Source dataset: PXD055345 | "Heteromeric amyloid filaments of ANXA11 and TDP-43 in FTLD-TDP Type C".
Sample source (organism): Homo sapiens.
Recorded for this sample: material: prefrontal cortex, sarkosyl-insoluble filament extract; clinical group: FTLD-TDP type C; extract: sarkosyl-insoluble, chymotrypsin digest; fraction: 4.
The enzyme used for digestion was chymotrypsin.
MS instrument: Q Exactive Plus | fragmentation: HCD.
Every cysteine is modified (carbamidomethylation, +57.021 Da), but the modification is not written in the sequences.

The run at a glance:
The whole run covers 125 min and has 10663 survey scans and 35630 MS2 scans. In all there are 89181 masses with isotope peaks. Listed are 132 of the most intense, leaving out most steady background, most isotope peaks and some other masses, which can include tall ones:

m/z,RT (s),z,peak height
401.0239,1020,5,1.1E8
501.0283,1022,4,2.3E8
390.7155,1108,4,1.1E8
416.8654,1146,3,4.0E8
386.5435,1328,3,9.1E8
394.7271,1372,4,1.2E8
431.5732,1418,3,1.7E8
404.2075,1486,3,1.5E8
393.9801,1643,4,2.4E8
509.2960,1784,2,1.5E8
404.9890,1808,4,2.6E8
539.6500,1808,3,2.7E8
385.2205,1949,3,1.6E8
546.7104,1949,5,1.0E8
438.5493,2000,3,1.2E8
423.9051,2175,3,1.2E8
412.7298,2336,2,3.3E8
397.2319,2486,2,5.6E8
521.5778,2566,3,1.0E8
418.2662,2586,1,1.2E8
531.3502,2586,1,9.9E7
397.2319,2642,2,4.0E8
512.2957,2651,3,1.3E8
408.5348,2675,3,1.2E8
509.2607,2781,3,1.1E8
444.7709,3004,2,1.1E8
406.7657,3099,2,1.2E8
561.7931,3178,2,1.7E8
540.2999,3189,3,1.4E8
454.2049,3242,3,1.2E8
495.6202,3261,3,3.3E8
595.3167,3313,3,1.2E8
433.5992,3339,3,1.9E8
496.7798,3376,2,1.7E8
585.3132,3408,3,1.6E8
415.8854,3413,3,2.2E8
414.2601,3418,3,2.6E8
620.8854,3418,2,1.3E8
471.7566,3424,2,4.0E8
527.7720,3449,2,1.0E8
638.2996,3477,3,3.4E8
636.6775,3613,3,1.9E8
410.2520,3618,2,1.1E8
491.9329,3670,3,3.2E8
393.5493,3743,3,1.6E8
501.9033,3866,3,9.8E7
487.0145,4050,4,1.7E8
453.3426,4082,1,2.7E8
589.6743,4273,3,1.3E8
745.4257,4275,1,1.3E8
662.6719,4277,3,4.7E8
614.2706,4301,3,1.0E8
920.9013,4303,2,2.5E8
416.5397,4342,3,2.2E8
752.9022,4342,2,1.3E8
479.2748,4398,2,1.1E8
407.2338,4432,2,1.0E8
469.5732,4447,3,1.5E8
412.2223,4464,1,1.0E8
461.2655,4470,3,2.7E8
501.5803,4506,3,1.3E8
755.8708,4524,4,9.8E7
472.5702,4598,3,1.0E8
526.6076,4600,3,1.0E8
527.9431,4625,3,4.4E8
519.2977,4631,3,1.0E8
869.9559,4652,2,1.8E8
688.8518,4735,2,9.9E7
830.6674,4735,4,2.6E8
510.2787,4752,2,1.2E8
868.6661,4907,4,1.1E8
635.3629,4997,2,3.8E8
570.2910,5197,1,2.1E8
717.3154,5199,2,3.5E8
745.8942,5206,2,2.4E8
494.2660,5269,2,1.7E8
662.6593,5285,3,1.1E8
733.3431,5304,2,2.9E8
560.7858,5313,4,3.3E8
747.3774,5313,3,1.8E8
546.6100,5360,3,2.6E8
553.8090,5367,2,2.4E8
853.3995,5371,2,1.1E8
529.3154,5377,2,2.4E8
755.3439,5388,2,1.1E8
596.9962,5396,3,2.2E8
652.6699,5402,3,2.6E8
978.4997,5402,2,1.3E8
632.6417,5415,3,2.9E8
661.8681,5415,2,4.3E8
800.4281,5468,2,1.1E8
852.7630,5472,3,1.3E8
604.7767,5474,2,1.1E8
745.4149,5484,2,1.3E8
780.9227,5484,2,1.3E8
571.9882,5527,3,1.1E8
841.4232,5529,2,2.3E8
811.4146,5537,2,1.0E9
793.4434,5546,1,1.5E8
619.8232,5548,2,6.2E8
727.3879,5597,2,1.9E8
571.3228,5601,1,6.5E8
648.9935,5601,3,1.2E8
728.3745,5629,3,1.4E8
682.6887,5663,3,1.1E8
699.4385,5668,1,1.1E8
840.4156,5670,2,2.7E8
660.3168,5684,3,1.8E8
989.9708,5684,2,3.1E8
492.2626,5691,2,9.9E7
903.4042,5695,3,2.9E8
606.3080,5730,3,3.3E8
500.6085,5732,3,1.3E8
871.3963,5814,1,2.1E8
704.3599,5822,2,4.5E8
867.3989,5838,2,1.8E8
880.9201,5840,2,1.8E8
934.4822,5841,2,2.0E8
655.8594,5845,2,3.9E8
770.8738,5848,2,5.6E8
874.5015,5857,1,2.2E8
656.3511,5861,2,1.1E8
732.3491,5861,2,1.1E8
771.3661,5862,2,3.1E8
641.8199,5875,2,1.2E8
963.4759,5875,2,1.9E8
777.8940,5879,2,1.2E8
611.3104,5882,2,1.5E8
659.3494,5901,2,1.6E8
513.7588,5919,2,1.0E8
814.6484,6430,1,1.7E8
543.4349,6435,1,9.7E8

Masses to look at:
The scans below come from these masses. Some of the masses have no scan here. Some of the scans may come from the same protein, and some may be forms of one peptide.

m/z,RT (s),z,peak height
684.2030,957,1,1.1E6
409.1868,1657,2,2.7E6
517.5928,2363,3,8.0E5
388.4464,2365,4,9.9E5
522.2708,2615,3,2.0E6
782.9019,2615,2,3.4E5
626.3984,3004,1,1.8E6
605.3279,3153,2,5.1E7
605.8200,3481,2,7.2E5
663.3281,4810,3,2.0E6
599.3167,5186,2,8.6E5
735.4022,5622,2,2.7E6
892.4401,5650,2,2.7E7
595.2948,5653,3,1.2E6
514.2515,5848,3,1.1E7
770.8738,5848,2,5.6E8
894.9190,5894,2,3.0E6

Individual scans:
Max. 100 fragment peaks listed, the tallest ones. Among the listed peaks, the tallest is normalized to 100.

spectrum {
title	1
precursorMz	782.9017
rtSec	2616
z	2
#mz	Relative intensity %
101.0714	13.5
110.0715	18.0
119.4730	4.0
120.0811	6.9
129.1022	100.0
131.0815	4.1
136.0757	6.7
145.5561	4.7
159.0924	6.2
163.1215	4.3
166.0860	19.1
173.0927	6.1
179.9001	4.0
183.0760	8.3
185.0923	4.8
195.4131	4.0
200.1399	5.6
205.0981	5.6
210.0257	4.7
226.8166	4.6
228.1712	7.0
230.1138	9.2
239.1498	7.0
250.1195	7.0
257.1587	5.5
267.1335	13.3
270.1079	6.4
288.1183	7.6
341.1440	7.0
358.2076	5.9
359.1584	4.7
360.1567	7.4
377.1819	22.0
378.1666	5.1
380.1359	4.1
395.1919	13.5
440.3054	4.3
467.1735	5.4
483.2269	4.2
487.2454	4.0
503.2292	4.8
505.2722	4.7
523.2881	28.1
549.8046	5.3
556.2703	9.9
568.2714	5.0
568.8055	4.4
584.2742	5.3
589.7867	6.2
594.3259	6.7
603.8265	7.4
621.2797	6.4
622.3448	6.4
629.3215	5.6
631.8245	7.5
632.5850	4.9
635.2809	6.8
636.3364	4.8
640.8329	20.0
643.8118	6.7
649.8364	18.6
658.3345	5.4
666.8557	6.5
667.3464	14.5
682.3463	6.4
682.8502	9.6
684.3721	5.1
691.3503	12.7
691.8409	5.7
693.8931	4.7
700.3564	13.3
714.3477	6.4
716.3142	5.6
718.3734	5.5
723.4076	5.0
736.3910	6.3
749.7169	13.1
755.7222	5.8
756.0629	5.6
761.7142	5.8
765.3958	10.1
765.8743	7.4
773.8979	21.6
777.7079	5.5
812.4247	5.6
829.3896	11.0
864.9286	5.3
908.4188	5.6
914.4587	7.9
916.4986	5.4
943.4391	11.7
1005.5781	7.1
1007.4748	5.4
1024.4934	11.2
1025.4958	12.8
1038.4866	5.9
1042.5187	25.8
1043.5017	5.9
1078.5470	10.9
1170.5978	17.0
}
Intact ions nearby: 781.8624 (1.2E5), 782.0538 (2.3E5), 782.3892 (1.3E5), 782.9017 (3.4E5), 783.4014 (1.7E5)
Explained peaks:
101.0714: imm. Q
120.0811: imm. F
166.0860: y1
173.0927: a2
183.0760: b2-H2O
200.1399: internal AK
228.1712: internal VK
230.1138: internal QT
257.1587: internal KQ
267.1335: y2
270.1079: b3-H2O
288.1183: b3
341.1440: b4-H2O
358.2076: internal KQT
359.1584: b4
377.1819: y3-H2O
378.1666: y3-NH3
395.1919: y3
487.2454: b5
505.2722: y4-H2O
523.2881: y4
584.2742: b6-H2O
603.8265: y10(2+)
622.3448: y5
640.8329: b12-H2O(2+)
649.8364: b12(2+)
682.8502: y12(2+)
691.3503: b13-H2O(2+)
691.8409: b13-NH3(2+)
700.3564: b13(2+)
716.3142: b7
718.3734: y13(2+)
736.3910: y6
773.8979: p-H2O(2+)
829.3896: b8
943.4391: b9
1024.4934: b10-H2O
1025.4958: b10-NH3
1042.5187: b10
1078.5470: y9
1170.5978: b11
Best match: EASAKDNINVKQTF (prob. 99%)
Source protein: Ras-related protein Rab-3A (RAB3A, P20336)

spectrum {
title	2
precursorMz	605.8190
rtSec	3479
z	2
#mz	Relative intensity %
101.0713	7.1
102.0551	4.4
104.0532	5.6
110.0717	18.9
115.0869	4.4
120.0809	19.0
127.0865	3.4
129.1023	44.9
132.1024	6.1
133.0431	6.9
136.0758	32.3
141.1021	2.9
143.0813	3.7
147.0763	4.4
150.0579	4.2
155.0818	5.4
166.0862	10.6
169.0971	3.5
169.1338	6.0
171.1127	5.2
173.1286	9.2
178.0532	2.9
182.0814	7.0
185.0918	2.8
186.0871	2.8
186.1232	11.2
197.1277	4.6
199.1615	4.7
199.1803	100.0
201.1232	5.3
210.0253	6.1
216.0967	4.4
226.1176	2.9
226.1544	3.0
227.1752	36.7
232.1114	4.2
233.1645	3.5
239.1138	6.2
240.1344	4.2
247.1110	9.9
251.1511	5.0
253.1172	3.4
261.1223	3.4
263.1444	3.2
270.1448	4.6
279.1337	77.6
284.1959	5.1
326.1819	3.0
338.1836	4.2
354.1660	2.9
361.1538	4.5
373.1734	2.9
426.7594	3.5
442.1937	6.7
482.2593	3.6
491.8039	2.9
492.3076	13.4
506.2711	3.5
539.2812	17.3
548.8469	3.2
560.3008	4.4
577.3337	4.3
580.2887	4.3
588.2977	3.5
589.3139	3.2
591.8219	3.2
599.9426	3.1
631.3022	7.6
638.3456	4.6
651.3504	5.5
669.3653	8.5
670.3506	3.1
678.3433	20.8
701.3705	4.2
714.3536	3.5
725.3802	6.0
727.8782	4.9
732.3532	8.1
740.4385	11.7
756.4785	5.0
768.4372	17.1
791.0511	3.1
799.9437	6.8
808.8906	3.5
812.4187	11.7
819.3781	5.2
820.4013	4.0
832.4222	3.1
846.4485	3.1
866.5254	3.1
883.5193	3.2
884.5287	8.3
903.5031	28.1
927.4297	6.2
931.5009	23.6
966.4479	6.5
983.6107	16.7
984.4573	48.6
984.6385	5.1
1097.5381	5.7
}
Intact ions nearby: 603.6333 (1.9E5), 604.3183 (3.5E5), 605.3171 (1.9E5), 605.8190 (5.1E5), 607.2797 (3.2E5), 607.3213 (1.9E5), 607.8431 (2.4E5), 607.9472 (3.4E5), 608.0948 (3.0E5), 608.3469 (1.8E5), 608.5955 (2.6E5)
Explained peaks:
120.0809: imm. F
166.0862: y1
199.1803: a2
227.1752: b2
253.1172: y2
284.1959: b3
354.1660: y3
373.1734: internal IGN(deam)S
482.2593: y4
539.2812: y5
638.3456: y6
725.3802: y7
812.4187: y8
927.4297: y9
966.4479: y10-H2O
984.4573: y10
1097.5381: y11
Best match: IIGN(deam)SSVGKTSF (prob. 65%) or LIGN(deam)SSVGKTSF (prob. 30%)
Leucine and isoleucine cannot be told apart here.
Source protein: Ras-related protein Rab-3A (RAB3A, P20336) (or a close relative)

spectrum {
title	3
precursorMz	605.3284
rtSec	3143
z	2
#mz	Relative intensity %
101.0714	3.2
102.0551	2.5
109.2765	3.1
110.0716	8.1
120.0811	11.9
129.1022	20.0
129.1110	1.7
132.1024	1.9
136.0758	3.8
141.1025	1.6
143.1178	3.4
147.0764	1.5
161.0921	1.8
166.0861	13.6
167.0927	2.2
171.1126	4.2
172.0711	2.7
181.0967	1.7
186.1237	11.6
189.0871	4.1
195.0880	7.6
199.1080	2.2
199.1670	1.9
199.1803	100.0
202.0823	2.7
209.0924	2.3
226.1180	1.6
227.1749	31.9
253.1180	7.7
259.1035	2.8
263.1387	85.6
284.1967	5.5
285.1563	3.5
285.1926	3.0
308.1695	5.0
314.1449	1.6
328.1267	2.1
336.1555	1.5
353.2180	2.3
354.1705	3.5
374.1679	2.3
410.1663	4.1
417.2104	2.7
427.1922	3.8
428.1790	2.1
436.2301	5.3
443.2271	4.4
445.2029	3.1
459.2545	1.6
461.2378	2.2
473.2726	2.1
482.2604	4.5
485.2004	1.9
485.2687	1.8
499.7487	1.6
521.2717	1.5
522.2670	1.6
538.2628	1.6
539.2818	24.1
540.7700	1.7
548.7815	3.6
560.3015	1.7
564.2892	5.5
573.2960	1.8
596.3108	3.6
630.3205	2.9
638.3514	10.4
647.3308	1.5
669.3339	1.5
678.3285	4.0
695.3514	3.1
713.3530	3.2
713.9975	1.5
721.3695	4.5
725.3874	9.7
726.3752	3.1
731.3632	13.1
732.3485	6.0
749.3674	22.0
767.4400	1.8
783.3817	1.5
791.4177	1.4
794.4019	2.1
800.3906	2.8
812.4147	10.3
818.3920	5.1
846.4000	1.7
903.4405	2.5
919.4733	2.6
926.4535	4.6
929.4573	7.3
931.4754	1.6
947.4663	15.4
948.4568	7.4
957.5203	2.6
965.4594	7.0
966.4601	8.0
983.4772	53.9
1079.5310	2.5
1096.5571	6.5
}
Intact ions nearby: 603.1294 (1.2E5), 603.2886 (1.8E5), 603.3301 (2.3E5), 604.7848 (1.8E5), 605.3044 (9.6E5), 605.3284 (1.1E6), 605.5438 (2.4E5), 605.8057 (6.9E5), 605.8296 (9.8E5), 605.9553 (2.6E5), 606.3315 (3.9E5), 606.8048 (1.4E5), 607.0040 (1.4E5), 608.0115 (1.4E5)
Explained peaks:
120.0811: imm. F
143.1178: internal IG-CO
161.0921: internal TS-CO
166.0861: y1
171.1126: internal IG
172.0711: internal GN
186.1237: internal GK
189.0871: internal TS
199.1803: a2
202.0823: internal NS
227.1749: b2
253.1180: y2
259.1035: internal GNS
284.1967: b3
285.1563: internal IGN
285.1926: internal VGK
336.1555: y3-H2O
482.2604: y4
485.2687: b5
521.2717: y5-H2O
539.2818: y5
548.7815: y11(2+)
638.3514: y6
725.3874: y7
794.4019: y8-H2O
812.4147: y8
926.4535: y9
965.4594: y10-H2O
966.4601: y10-NH3
983.4772: y10
1079.5310: y11-NH3
1096.5571: y11
Best match: IIGNSSVGKTSF (prob. 50%) or LIGNSSVGKTSF (prob. 50%)
Leucine and isoleucine cannot be told apart here.
Source protein: Ras-related protein Rab-3A (RAB3A, P20336) (or a close relative)

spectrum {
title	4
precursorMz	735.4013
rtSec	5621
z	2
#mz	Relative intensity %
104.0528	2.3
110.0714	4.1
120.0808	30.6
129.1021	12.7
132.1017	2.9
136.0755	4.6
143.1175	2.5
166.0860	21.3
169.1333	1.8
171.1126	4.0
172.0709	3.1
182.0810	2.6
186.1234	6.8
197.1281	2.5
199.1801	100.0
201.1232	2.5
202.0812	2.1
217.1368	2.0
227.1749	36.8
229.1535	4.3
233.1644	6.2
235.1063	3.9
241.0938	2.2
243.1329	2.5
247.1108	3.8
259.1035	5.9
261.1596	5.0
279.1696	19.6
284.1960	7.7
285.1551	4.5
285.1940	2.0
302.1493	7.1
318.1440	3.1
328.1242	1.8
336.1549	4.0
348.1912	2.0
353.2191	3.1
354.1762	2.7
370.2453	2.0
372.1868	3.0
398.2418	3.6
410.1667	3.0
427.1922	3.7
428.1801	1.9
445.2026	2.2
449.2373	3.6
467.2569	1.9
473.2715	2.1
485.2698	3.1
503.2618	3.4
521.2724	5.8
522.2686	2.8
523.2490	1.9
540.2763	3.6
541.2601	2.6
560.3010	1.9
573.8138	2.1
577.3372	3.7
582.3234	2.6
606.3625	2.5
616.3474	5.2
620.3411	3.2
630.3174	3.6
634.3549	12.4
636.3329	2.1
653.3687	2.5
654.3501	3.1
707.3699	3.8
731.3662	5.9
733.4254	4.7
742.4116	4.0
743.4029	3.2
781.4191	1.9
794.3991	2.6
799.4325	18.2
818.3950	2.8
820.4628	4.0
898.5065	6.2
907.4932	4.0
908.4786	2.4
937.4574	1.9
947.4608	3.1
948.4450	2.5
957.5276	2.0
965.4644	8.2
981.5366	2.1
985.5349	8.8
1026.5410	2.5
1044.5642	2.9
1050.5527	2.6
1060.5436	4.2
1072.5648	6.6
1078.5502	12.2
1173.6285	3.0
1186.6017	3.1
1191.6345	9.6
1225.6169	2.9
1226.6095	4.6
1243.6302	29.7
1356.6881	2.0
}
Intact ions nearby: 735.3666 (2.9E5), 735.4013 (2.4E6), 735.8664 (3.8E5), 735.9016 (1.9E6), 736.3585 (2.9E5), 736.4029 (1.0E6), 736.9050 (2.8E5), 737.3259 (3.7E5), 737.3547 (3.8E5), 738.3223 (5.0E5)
Explained peaks:
120.0808: imm. F
143.1175: internal IG-CO
166.0860: y1
171.1126: internal IG
172.0709: internal GN
186.1234: internal GK
199.1801: a2
202.0812: internal NS
227.1749: b2
235.1063: internal SF
241.0938: internal GNS-H2O
259.1035: internal GNS
261.1596: y2-H2O
279.1696: y2
284.1960: b3
285.1551: internal IGN
285.1940: internal VGK
318.1440: internal TSF-H2O
336.1549: internal TSF
348.1912: internal SFL
370.2453: a4
372.1868: internal IGNS
398.2418: b4
449.2373: internal TSFL
467.2569: b5-H2O
485.2698: b5
654.3501: b7-NH3
742.4116: y6
781.4191: y7-H2O
799.4325: y7
898.5065: y8
957.5276: b10
985.5349: y9
1044.5642: b11
1072.5648: y10
1173.6285: b12-H2O
1186.6017: y11
1191.6345: b12
1225.6169: y12-H2O
1226.6095: y12-NH3
1243.6302: y12
Best match: IIGNSSVGKTSFLF (prob. 50%) or LIGNSSVGKTSFLF (prob. 50%)
Leucine and isoleucine cannot be told apart here.
Source protein: Ras-related protein Rab-3A (RAB3A, P20336) (or a close relative)

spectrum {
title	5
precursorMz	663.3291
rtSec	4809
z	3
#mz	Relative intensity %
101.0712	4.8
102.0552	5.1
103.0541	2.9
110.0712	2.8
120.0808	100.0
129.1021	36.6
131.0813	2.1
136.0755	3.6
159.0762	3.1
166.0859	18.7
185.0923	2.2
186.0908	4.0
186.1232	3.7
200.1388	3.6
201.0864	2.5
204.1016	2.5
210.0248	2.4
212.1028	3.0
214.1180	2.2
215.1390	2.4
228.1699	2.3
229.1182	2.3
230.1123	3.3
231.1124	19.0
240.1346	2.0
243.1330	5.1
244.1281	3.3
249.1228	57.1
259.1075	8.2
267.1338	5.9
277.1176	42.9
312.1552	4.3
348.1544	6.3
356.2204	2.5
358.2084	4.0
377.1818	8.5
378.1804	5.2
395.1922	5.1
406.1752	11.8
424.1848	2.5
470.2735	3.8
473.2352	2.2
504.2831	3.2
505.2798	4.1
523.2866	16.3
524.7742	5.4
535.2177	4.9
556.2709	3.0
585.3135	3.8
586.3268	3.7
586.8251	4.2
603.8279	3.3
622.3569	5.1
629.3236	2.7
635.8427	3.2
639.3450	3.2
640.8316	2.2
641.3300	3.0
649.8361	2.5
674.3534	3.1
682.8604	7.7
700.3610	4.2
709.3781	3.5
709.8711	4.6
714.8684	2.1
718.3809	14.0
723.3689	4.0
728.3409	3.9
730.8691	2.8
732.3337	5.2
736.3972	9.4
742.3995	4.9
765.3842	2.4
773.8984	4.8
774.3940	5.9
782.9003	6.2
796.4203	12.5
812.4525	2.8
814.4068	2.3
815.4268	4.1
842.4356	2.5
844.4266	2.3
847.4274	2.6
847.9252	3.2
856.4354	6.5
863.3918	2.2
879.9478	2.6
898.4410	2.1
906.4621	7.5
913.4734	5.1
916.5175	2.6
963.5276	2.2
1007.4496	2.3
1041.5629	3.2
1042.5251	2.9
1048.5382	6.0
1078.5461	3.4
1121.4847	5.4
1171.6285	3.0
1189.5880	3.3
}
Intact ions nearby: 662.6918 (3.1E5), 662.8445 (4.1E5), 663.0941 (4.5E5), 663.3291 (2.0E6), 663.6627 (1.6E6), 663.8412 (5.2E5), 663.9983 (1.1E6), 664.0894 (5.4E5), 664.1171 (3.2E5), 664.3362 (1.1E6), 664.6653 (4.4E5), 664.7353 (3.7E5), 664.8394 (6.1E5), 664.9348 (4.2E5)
Relative to scan 1, the neutral mass is about 423.18 Da heavier. Shared peaks include scan 1's y3, y4, y5, y6, y9, y10(2+), y12(2+) and y13(2+).
Explained peaks:
101.0712: imm. Q
102.0552: a1
120.0808: imm. F
131.0813: internal AS-CO
159.0762: internal AS
166.0859: y1
186.1232: internal NV-CO
200.1388: internal AK
201.0864: internal EA
212.1028: internal QT-H2O
214.1180: internal NV
228.1699: internal VK
230.1123: internal QT
244.1281: internal KD
249.1228: a2
259.1075: b2-H2O
267.1338: y2
277.1176: b2
348.1544: internal FEA
358.2084: internal KQT
377.1818: y3-H2O
395.1922: y3
406.1752: b3-H2O
424.1848: b3
470.2735: internal NVKQ
505.2798: y4-H2O
523.2866: y4
535.2177: b4-H2O
603.8279: y10(2+)
622.3569: y5
639.3450: y11(2+)
674.3534: y12-NH3(2+)
682.8604: y12(2+)
709.3781: y13-H2O(2+)
709.8711: y13-NH3(2+)
718.3809: y13(2+)
736.3972: y6
773.8984: y14-H2O(2+)
774.3940: y14-NH3(2+)
782.9003: y14(2+)
847.4274: y15-H2O(2+)
847.9252: y15-NH3(2+)
856.4354: y15(2+)
963.5276: y8
1007.4496: b9-H2O
1078.5461: y9
1121.4847: b10-H2O
Best match: EFFEASAKDNINVKQTF (prob. 99%)
Source protein: Ras-related protein Rab-3A (RAB3A, P20336)

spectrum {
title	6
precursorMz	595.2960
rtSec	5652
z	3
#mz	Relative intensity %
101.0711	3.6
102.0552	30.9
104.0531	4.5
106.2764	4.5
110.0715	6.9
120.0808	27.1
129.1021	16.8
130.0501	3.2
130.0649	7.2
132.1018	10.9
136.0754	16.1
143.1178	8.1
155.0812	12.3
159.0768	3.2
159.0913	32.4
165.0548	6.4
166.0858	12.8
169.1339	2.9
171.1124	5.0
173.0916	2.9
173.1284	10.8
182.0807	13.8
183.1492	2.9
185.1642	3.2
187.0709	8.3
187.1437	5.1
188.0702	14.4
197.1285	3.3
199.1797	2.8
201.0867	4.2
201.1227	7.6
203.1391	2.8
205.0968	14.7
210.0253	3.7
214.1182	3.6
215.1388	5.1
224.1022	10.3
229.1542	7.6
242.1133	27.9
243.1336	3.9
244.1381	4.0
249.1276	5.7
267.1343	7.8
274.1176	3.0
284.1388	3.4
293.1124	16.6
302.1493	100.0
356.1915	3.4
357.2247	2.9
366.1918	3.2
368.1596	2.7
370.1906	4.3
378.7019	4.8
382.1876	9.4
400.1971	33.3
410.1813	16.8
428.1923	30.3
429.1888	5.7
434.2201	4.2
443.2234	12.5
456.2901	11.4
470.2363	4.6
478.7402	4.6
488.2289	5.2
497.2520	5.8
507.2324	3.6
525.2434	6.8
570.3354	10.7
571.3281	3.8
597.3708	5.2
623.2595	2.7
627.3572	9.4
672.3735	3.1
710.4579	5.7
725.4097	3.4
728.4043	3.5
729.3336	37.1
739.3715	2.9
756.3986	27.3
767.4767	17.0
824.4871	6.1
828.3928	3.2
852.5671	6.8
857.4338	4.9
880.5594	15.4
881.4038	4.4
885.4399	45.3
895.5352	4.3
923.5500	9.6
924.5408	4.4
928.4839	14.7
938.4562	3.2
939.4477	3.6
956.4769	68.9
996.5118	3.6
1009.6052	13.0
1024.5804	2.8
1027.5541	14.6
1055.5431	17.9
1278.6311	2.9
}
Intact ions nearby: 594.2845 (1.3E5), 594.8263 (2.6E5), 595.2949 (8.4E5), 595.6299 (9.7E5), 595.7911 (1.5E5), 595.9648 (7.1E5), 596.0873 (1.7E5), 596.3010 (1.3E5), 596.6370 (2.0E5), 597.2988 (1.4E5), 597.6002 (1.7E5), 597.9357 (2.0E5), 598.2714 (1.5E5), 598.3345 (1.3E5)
Explained peaks:
102.0552: imm. E
143.1178: internal AV-CO
155.0812: internal PG
159.0768: internal GE-CO
159.0913: imm. W
169.1339: internal VP-CO
171.1124: internal AV
173.0916: internal EA-CO
187.0709: internal GE
197.1285: internal VP
201.0867: internal EA
205.0968: y1
214.1182: internal VN
224.1022: internal PGS-H2O
242.1133: internal PGS
244.1381: b2
274.1176: internal SW
284.1388: y2-H2O
302.1493: y2
357.2247: b3
370.1906: b7-NH3(2+)
378.7019: b7(2+)
428.1923: internal PGSW
434.2201: b8-H2O(2+)
443.2234: b8(2+)
456.2901: b4
478.7402: b9(2+)
488.2289: y3
525.2434: internal PGSWP
570.3354: b5
627.3572: b6
728.4043: a7
729.3336: y6
739.3715: b7-NH3
756.3986: b7
828.3928: y7
885.4399: b8
928.4839: a9
938.4562: b9-H2O
939.4477: b9-NH3
956.4769: b9
1027.5541: a10
1055.5431: b10
1278.6311: b13-H2O
Best match: SRIVNGEEAVPGSWPW (prob. 99%)
Source protein: Chymotrypsinogen A (P00766, Bos taurus), a common contaminant

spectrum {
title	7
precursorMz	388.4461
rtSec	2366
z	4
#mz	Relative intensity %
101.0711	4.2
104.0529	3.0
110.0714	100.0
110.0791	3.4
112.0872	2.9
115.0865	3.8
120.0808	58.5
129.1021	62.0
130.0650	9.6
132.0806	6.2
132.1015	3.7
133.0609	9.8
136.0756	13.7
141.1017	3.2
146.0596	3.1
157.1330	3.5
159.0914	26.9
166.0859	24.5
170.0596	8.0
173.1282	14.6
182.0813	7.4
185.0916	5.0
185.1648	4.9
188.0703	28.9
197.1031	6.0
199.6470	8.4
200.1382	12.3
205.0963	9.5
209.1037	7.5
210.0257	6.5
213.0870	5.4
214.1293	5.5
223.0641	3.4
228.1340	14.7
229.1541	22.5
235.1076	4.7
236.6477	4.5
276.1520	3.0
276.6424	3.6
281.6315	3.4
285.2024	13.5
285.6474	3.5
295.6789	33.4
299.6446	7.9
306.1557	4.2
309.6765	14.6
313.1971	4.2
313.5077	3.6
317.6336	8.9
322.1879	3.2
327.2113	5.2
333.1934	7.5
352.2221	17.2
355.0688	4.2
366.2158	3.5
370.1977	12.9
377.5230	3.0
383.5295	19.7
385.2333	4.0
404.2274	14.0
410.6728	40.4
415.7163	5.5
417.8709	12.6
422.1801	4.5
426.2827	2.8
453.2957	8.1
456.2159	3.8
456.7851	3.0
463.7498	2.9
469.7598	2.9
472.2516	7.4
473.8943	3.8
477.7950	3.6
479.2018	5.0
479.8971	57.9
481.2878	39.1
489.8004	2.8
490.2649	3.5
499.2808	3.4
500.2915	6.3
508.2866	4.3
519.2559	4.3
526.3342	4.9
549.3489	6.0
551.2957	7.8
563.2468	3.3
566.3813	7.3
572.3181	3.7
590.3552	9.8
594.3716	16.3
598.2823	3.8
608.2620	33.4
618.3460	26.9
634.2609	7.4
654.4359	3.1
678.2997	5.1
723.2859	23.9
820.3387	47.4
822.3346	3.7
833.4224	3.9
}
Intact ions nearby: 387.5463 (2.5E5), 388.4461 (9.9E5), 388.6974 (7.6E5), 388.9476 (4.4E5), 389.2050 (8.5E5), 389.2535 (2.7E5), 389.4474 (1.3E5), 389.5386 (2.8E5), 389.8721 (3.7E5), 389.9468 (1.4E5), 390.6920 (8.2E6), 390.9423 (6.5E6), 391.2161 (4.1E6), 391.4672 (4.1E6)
Explained peaks:
110.0714: imm. H
112.0872: imm. R-NH3
159.0914: imm. W
205.0963: y1
306.1557: internal PAH
313.1971: internal GRV
327.2113: b3
366.2158: b7(2+)
410.6728: y6(2+)
426.2827: b4
456.2159: internal PDSR
463.7498: b9-NH3(2+)
479.2018: y7(2+)
479.8971: y12(3+)
563.2468: y9(2+)
594.3716: b6
608.2620: y4
723.2859: y5
820.3387: y6
Best match: LGRVPAHPDSRCW (prob. 99%)
Source protein: Probable cytosolic iron-sulfur protein assembly protein CIAO1 (CIAO1, O76071)

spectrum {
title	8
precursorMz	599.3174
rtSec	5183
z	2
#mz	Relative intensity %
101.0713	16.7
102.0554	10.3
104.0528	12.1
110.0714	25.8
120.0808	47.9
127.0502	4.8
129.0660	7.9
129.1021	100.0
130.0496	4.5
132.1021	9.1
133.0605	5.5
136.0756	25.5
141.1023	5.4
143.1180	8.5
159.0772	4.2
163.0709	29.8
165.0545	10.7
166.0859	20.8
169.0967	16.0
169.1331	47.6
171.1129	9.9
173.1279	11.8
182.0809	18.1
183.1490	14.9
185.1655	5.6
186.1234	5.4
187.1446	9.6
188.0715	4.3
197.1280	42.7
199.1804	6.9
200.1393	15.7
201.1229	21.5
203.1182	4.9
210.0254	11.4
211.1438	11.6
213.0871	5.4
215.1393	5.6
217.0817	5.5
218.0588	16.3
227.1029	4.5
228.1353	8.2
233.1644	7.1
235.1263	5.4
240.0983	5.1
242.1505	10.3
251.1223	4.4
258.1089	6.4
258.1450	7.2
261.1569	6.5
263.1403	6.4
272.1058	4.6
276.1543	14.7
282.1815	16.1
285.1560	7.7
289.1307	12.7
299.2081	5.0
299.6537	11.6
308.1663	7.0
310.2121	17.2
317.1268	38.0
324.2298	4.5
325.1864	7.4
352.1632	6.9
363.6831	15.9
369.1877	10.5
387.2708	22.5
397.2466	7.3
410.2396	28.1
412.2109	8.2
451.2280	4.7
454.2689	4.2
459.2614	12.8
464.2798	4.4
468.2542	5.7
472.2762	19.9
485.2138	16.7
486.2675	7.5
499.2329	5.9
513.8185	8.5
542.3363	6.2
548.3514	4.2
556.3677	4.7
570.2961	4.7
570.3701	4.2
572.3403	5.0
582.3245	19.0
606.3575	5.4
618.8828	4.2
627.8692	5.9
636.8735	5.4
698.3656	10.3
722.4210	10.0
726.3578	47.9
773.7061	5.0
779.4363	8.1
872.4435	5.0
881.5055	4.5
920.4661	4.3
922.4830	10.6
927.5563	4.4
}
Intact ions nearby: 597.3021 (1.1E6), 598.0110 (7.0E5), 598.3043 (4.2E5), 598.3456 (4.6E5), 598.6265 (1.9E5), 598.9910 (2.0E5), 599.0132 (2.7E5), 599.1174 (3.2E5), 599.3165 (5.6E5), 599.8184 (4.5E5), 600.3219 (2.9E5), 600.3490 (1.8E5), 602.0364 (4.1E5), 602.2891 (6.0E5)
Explained peaks:
101.0713: imm. Q
163.0709: y2
218.0588: b2
258.1450: y3-H2O
276.1543: y3
289.1307: a3
317.1268: b3
454.2689: y5-H2O
472.2762: y5
485.2138: b5
582.3245: y6-H2O
698.3656: a7
726.3578: b7
881.5055: y9
922.4830: b9
Best match: CGVPAIQPVLSG (prob. 99%)
Source protein: Chymotrypsinogen A (P00766, Bos taurus), a common contaminant

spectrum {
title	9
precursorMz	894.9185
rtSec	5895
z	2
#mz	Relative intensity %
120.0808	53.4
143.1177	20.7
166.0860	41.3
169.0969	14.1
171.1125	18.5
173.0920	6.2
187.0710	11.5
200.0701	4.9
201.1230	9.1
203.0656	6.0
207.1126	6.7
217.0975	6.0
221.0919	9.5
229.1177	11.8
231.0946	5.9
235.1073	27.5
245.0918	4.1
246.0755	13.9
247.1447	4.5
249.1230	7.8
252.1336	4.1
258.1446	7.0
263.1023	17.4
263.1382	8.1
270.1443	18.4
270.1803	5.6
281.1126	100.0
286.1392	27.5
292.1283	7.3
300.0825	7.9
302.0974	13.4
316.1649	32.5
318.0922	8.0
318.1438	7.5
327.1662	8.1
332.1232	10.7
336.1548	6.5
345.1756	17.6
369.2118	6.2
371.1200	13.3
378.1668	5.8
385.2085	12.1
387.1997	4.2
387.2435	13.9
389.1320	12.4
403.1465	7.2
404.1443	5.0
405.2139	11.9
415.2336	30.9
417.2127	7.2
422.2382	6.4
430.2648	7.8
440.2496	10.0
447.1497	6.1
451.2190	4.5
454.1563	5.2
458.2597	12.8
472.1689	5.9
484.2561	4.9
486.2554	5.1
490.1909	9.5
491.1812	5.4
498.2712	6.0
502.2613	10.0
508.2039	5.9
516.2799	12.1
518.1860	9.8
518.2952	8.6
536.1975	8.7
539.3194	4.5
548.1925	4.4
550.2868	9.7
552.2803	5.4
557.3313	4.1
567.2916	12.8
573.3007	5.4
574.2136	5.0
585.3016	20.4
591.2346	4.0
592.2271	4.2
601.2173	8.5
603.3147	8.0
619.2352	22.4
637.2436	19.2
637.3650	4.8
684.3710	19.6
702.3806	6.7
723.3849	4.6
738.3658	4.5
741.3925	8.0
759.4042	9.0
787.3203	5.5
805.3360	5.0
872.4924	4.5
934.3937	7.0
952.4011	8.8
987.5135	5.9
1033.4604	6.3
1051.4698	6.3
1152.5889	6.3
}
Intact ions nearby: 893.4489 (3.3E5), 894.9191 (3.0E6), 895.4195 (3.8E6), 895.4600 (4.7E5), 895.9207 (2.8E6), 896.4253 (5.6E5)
Explained peaks:
120.0808: imm. F
166.0860: y1
187.0710: b2
252.1336: internal TPA-H2O
258.1446: internal TVG
263.1023: y2-H2O
270.1443: internal TPA
270.1803: internal VGI
281.1126: y2
286.1392: internal GID
300.0825: internal DDS-H2O
302.0974: b3
316.1649: internal PAF
318.0922: internal DDS
318.1438: internal SFT-H2O
336.1548: internal SFT
345.1756: internal STVG
371.1200: b4-H2O
385.2085: internal VGID
389.1320: b4
405.2139: internal AFVS
415.2336: internal PAFV
417.2127: internal FTPA
451.2190: y4
502.2613: internal PAFVS
508.2039: a5
518.1860: b5-H2O
536.1975: b5
550.2868: y5
603.3147: internal PAFVST
619.2352: b6-H2O
637.2436: b6
738.3658: y7
787.3203: b8-H2O
805.3360: b8
934.3937: b9-H2O
952.4011: b9
1033.4604: b10-H2O
1051.4698: b10
1152.5889: y11
Best match: ADDSFTPAFVSTVGIDF (prob. 99%)
Source protein: Ras-related protein Rab-3A (RAB3A, P20336) (or a close relative)

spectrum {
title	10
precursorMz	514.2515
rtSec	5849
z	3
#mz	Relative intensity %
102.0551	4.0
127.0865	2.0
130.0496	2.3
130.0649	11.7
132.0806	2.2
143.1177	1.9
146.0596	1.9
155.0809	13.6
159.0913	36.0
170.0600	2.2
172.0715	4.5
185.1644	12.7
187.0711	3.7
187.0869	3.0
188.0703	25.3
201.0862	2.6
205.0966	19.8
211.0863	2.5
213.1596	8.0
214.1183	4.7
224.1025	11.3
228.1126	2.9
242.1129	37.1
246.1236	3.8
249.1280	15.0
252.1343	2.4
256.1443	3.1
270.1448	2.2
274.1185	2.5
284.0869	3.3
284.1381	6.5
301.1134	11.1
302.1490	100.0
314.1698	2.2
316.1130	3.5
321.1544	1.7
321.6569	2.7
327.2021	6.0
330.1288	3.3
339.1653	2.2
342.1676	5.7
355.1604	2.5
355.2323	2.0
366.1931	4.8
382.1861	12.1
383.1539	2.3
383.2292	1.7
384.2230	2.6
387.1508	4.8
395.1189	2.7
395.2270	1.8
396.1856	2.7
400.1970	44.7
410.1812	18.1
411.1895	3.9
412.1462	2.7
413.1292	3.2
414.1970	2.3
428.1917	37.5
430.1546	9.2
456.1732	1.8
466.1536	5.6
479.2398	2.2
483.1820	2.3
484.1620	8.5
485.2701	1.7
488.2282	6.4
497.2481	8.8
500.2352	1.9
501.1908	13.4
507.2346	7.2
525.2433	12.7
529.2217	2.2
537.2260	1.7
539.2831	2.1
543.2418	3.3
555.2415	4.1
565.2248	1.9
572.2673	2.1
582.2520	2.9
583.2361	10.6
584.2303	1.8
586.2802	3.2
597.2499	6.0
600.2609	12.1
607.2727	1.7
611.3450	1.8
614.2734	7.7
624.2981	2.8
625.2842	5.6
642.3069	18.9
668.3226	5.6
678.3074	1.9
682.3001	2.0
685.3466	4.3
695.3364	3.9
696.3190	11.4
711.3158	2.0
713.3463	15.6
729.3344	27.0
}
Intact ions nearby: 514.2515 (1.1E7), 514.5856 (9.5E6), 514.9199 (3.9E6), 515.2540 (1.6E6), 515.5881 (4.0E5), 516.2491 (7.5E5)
Compared with scan 6, this peptide measures about 243.13 Da lighter. The peaks in common include that scan's y1, y2, y3 and y6. Moved by the same mass: scan 6's b4 to 213.1596 (b2 here), b5 to 327.2021 (b3 here), b6 to 384.2230 (b4 here), b8 to 642.3069 (b6 here), b9 to 713.3463 (b7 here).
Explained peaks:
102.0551: imm. E
159.0913: imm. W
185.1644: a2
187.0869: y1-H2O
205.0966: y1
213.1596: b2
224.1025: internal PGS-H2O
242.1129: internal PGS
284.1381: y2-H2O
301.1134: internal NGE
302.1490: y2
316.1130: internal GEE
327.2021: b3
330.1288: internal EEA
384.2230: b4
387.1508: internal GEEA
428.1917: internal PGSW
430.1546: internal NGEE
488.2282: y3
525.2433: internal PGSWP
614.2734: y5-H2O
624.2981: b6-H2O
625.2842: b6-NH3
642.3069: b6
685.3466: a7
695.3364: b7-H2O
696.3190: b7-NH3
713.3463: b7
729.3344: y6
Best match: IVNGEEAVPGSWPW (prob. 99%)
Source protein: Chymotrypsinogen A (P00766, Bos taurus), a common contaminant

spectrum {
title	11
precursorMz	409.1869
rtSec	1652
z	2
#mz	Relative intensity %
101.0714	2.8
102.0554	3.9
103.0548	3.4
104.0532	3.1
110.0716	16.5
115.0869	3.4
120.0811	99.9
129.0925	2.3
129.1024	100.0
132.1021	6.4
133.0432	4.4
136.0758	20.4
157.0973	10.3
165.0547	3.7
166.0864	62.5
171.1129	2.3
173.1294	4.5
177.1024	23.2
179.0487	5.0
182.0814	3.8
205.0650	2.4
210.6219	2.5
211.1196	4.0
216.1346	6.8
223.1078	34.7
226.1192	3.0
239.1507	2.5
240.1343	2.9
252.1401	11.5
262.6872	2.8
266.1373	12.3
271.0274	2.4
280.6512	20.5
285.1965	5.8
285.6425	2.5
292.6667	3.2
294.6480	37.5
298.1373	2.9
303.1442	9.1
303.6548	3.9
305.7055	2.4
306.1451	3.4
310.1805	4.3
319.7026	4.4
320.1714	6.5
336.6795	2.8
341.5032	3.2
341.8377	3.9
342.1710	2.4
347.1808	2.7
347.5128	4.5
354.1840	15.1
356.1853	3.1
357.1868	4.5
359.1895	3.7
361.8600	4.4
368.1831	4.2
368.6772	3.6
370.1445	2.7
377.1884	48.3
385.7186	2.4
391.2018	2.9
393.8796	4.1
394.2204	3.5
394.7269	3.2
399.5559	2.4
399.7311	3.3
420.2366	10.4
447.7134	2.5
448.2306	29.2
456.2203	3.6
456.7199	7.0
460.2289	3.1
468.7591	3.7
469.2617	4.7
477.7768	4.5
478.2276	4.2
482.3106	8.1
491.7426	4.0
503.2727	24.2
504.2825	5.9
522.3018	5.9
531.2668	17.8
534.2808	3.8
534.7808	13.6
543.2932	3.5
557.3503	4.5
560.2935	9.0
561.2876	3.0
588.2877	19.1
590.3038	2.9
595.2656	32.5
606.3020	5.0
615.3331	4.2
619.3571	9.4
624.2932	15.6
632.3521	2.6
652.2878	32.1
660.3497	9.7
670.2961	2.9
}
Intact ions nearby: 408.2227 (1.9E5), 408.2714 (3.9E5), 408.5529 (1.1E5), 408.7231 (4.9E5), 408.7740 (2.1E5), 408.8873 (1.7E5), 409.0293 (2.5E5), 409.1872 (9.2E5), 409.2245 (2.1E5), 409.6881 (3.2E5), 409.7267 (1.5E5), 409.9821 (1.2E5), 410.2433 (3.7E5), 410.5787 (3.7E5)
Explained peaks:
104.0532: imm. M
120.0811: imm. F
136.0758: imm. Y
166.0864: y1
223.1078: y2
298.1373: b5(2+)
303.1442: b2-NH3
306.1451: y3-CH4SO
320.1714: b2
370.1445: y3
377.1884: p-CH4SO(2+)
420.2366: a4
448.2306: b4
531.2668: b5-CH4SO
588.2877: b6-CH4SO
590.3038: y6-CH4SO
595.2656: b5
624.2932: a6
652.2878: b6
Best match: YRGAM(ox)GF (prob. 99%)
Source protein: Ras-related protein Rab-3A (RAB3A, P20336) (or a close relative)

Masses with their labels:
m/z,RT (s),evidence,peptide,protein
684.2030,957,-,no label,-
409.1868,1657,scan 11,YRGAM(ox)GF,RAB3A (or a close relative)
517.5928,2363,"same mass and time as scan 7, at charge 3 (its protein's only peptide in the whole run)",LGRVPAHPDSRCW,CIAO1 (rests on one peptide)
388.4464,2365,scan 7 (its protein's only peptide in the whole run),LGRVPAHPDSRCW,CIAO1 (rests on one peptide)
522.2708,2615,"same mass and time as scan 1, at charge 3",EASAKDNINVKQTF,RAB3A
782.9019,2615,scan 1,EASAKDNINVKQTF,RAB3A
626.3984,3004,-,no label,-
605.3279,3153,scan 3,IIGNSSVGKTSF (I or L uncertain),RAB3A (or a close relative)
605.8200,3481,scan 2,IIGN(deam)SSVGKTSF (I or L uncertain),RAB3A (or a close relative)
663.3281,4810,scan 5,EFFEASAKDNINVKQTF,RAB3A
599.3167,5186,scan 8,CGVPAIQPVLSG,"Chymotrypsinogen A (P00766) of Bos taurus, a contaminant"
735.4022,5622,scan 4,IIGNSSVGKTSFLF (I or L uncertain),RAB3A (or a close relative)
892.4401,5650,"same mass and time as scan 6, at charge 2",SRIVNGEEAVPGSWPW,"Chymotrypsinogen A (P00766) of Bos taurus, a contaminant"
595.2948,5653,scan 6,SRIVNGEEAVPGSWPW,"Chymotrypsinogen A (P00766) of Bos taurus, a contaminant"
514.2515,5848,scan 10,IVNGEEAVPGSWPW,"Chymotrypsinogen A (P00766) of Bos taurus, a contaminant"
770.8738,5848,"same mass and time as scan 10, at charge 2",IVNGEEAVPGSWPW,"Chymotrypsinogen A (P00766) of Bos taurus, a contaminant"
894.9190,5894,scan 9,ADDSFTPAFVSTVGIDF,RAB3A (or a close relative)

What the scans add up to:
- Scans 1, 2, 3, 4, 5, 9 and 11: 6 peptides of Ras-related protein Rab-3A (RAB3A, P20336). These scans cover residues 27-40, 43-59, 92-98 and 160-176 of its 220 residues. 4 of the peptides could also come from a close relative.
- Scans 6, 8 and 10: 3 peptides of Chymotrypsinogen A (P00766, Bos taurus), a common contaminant. These scans cover residues 1-12 and 14-29 of its 245 residues.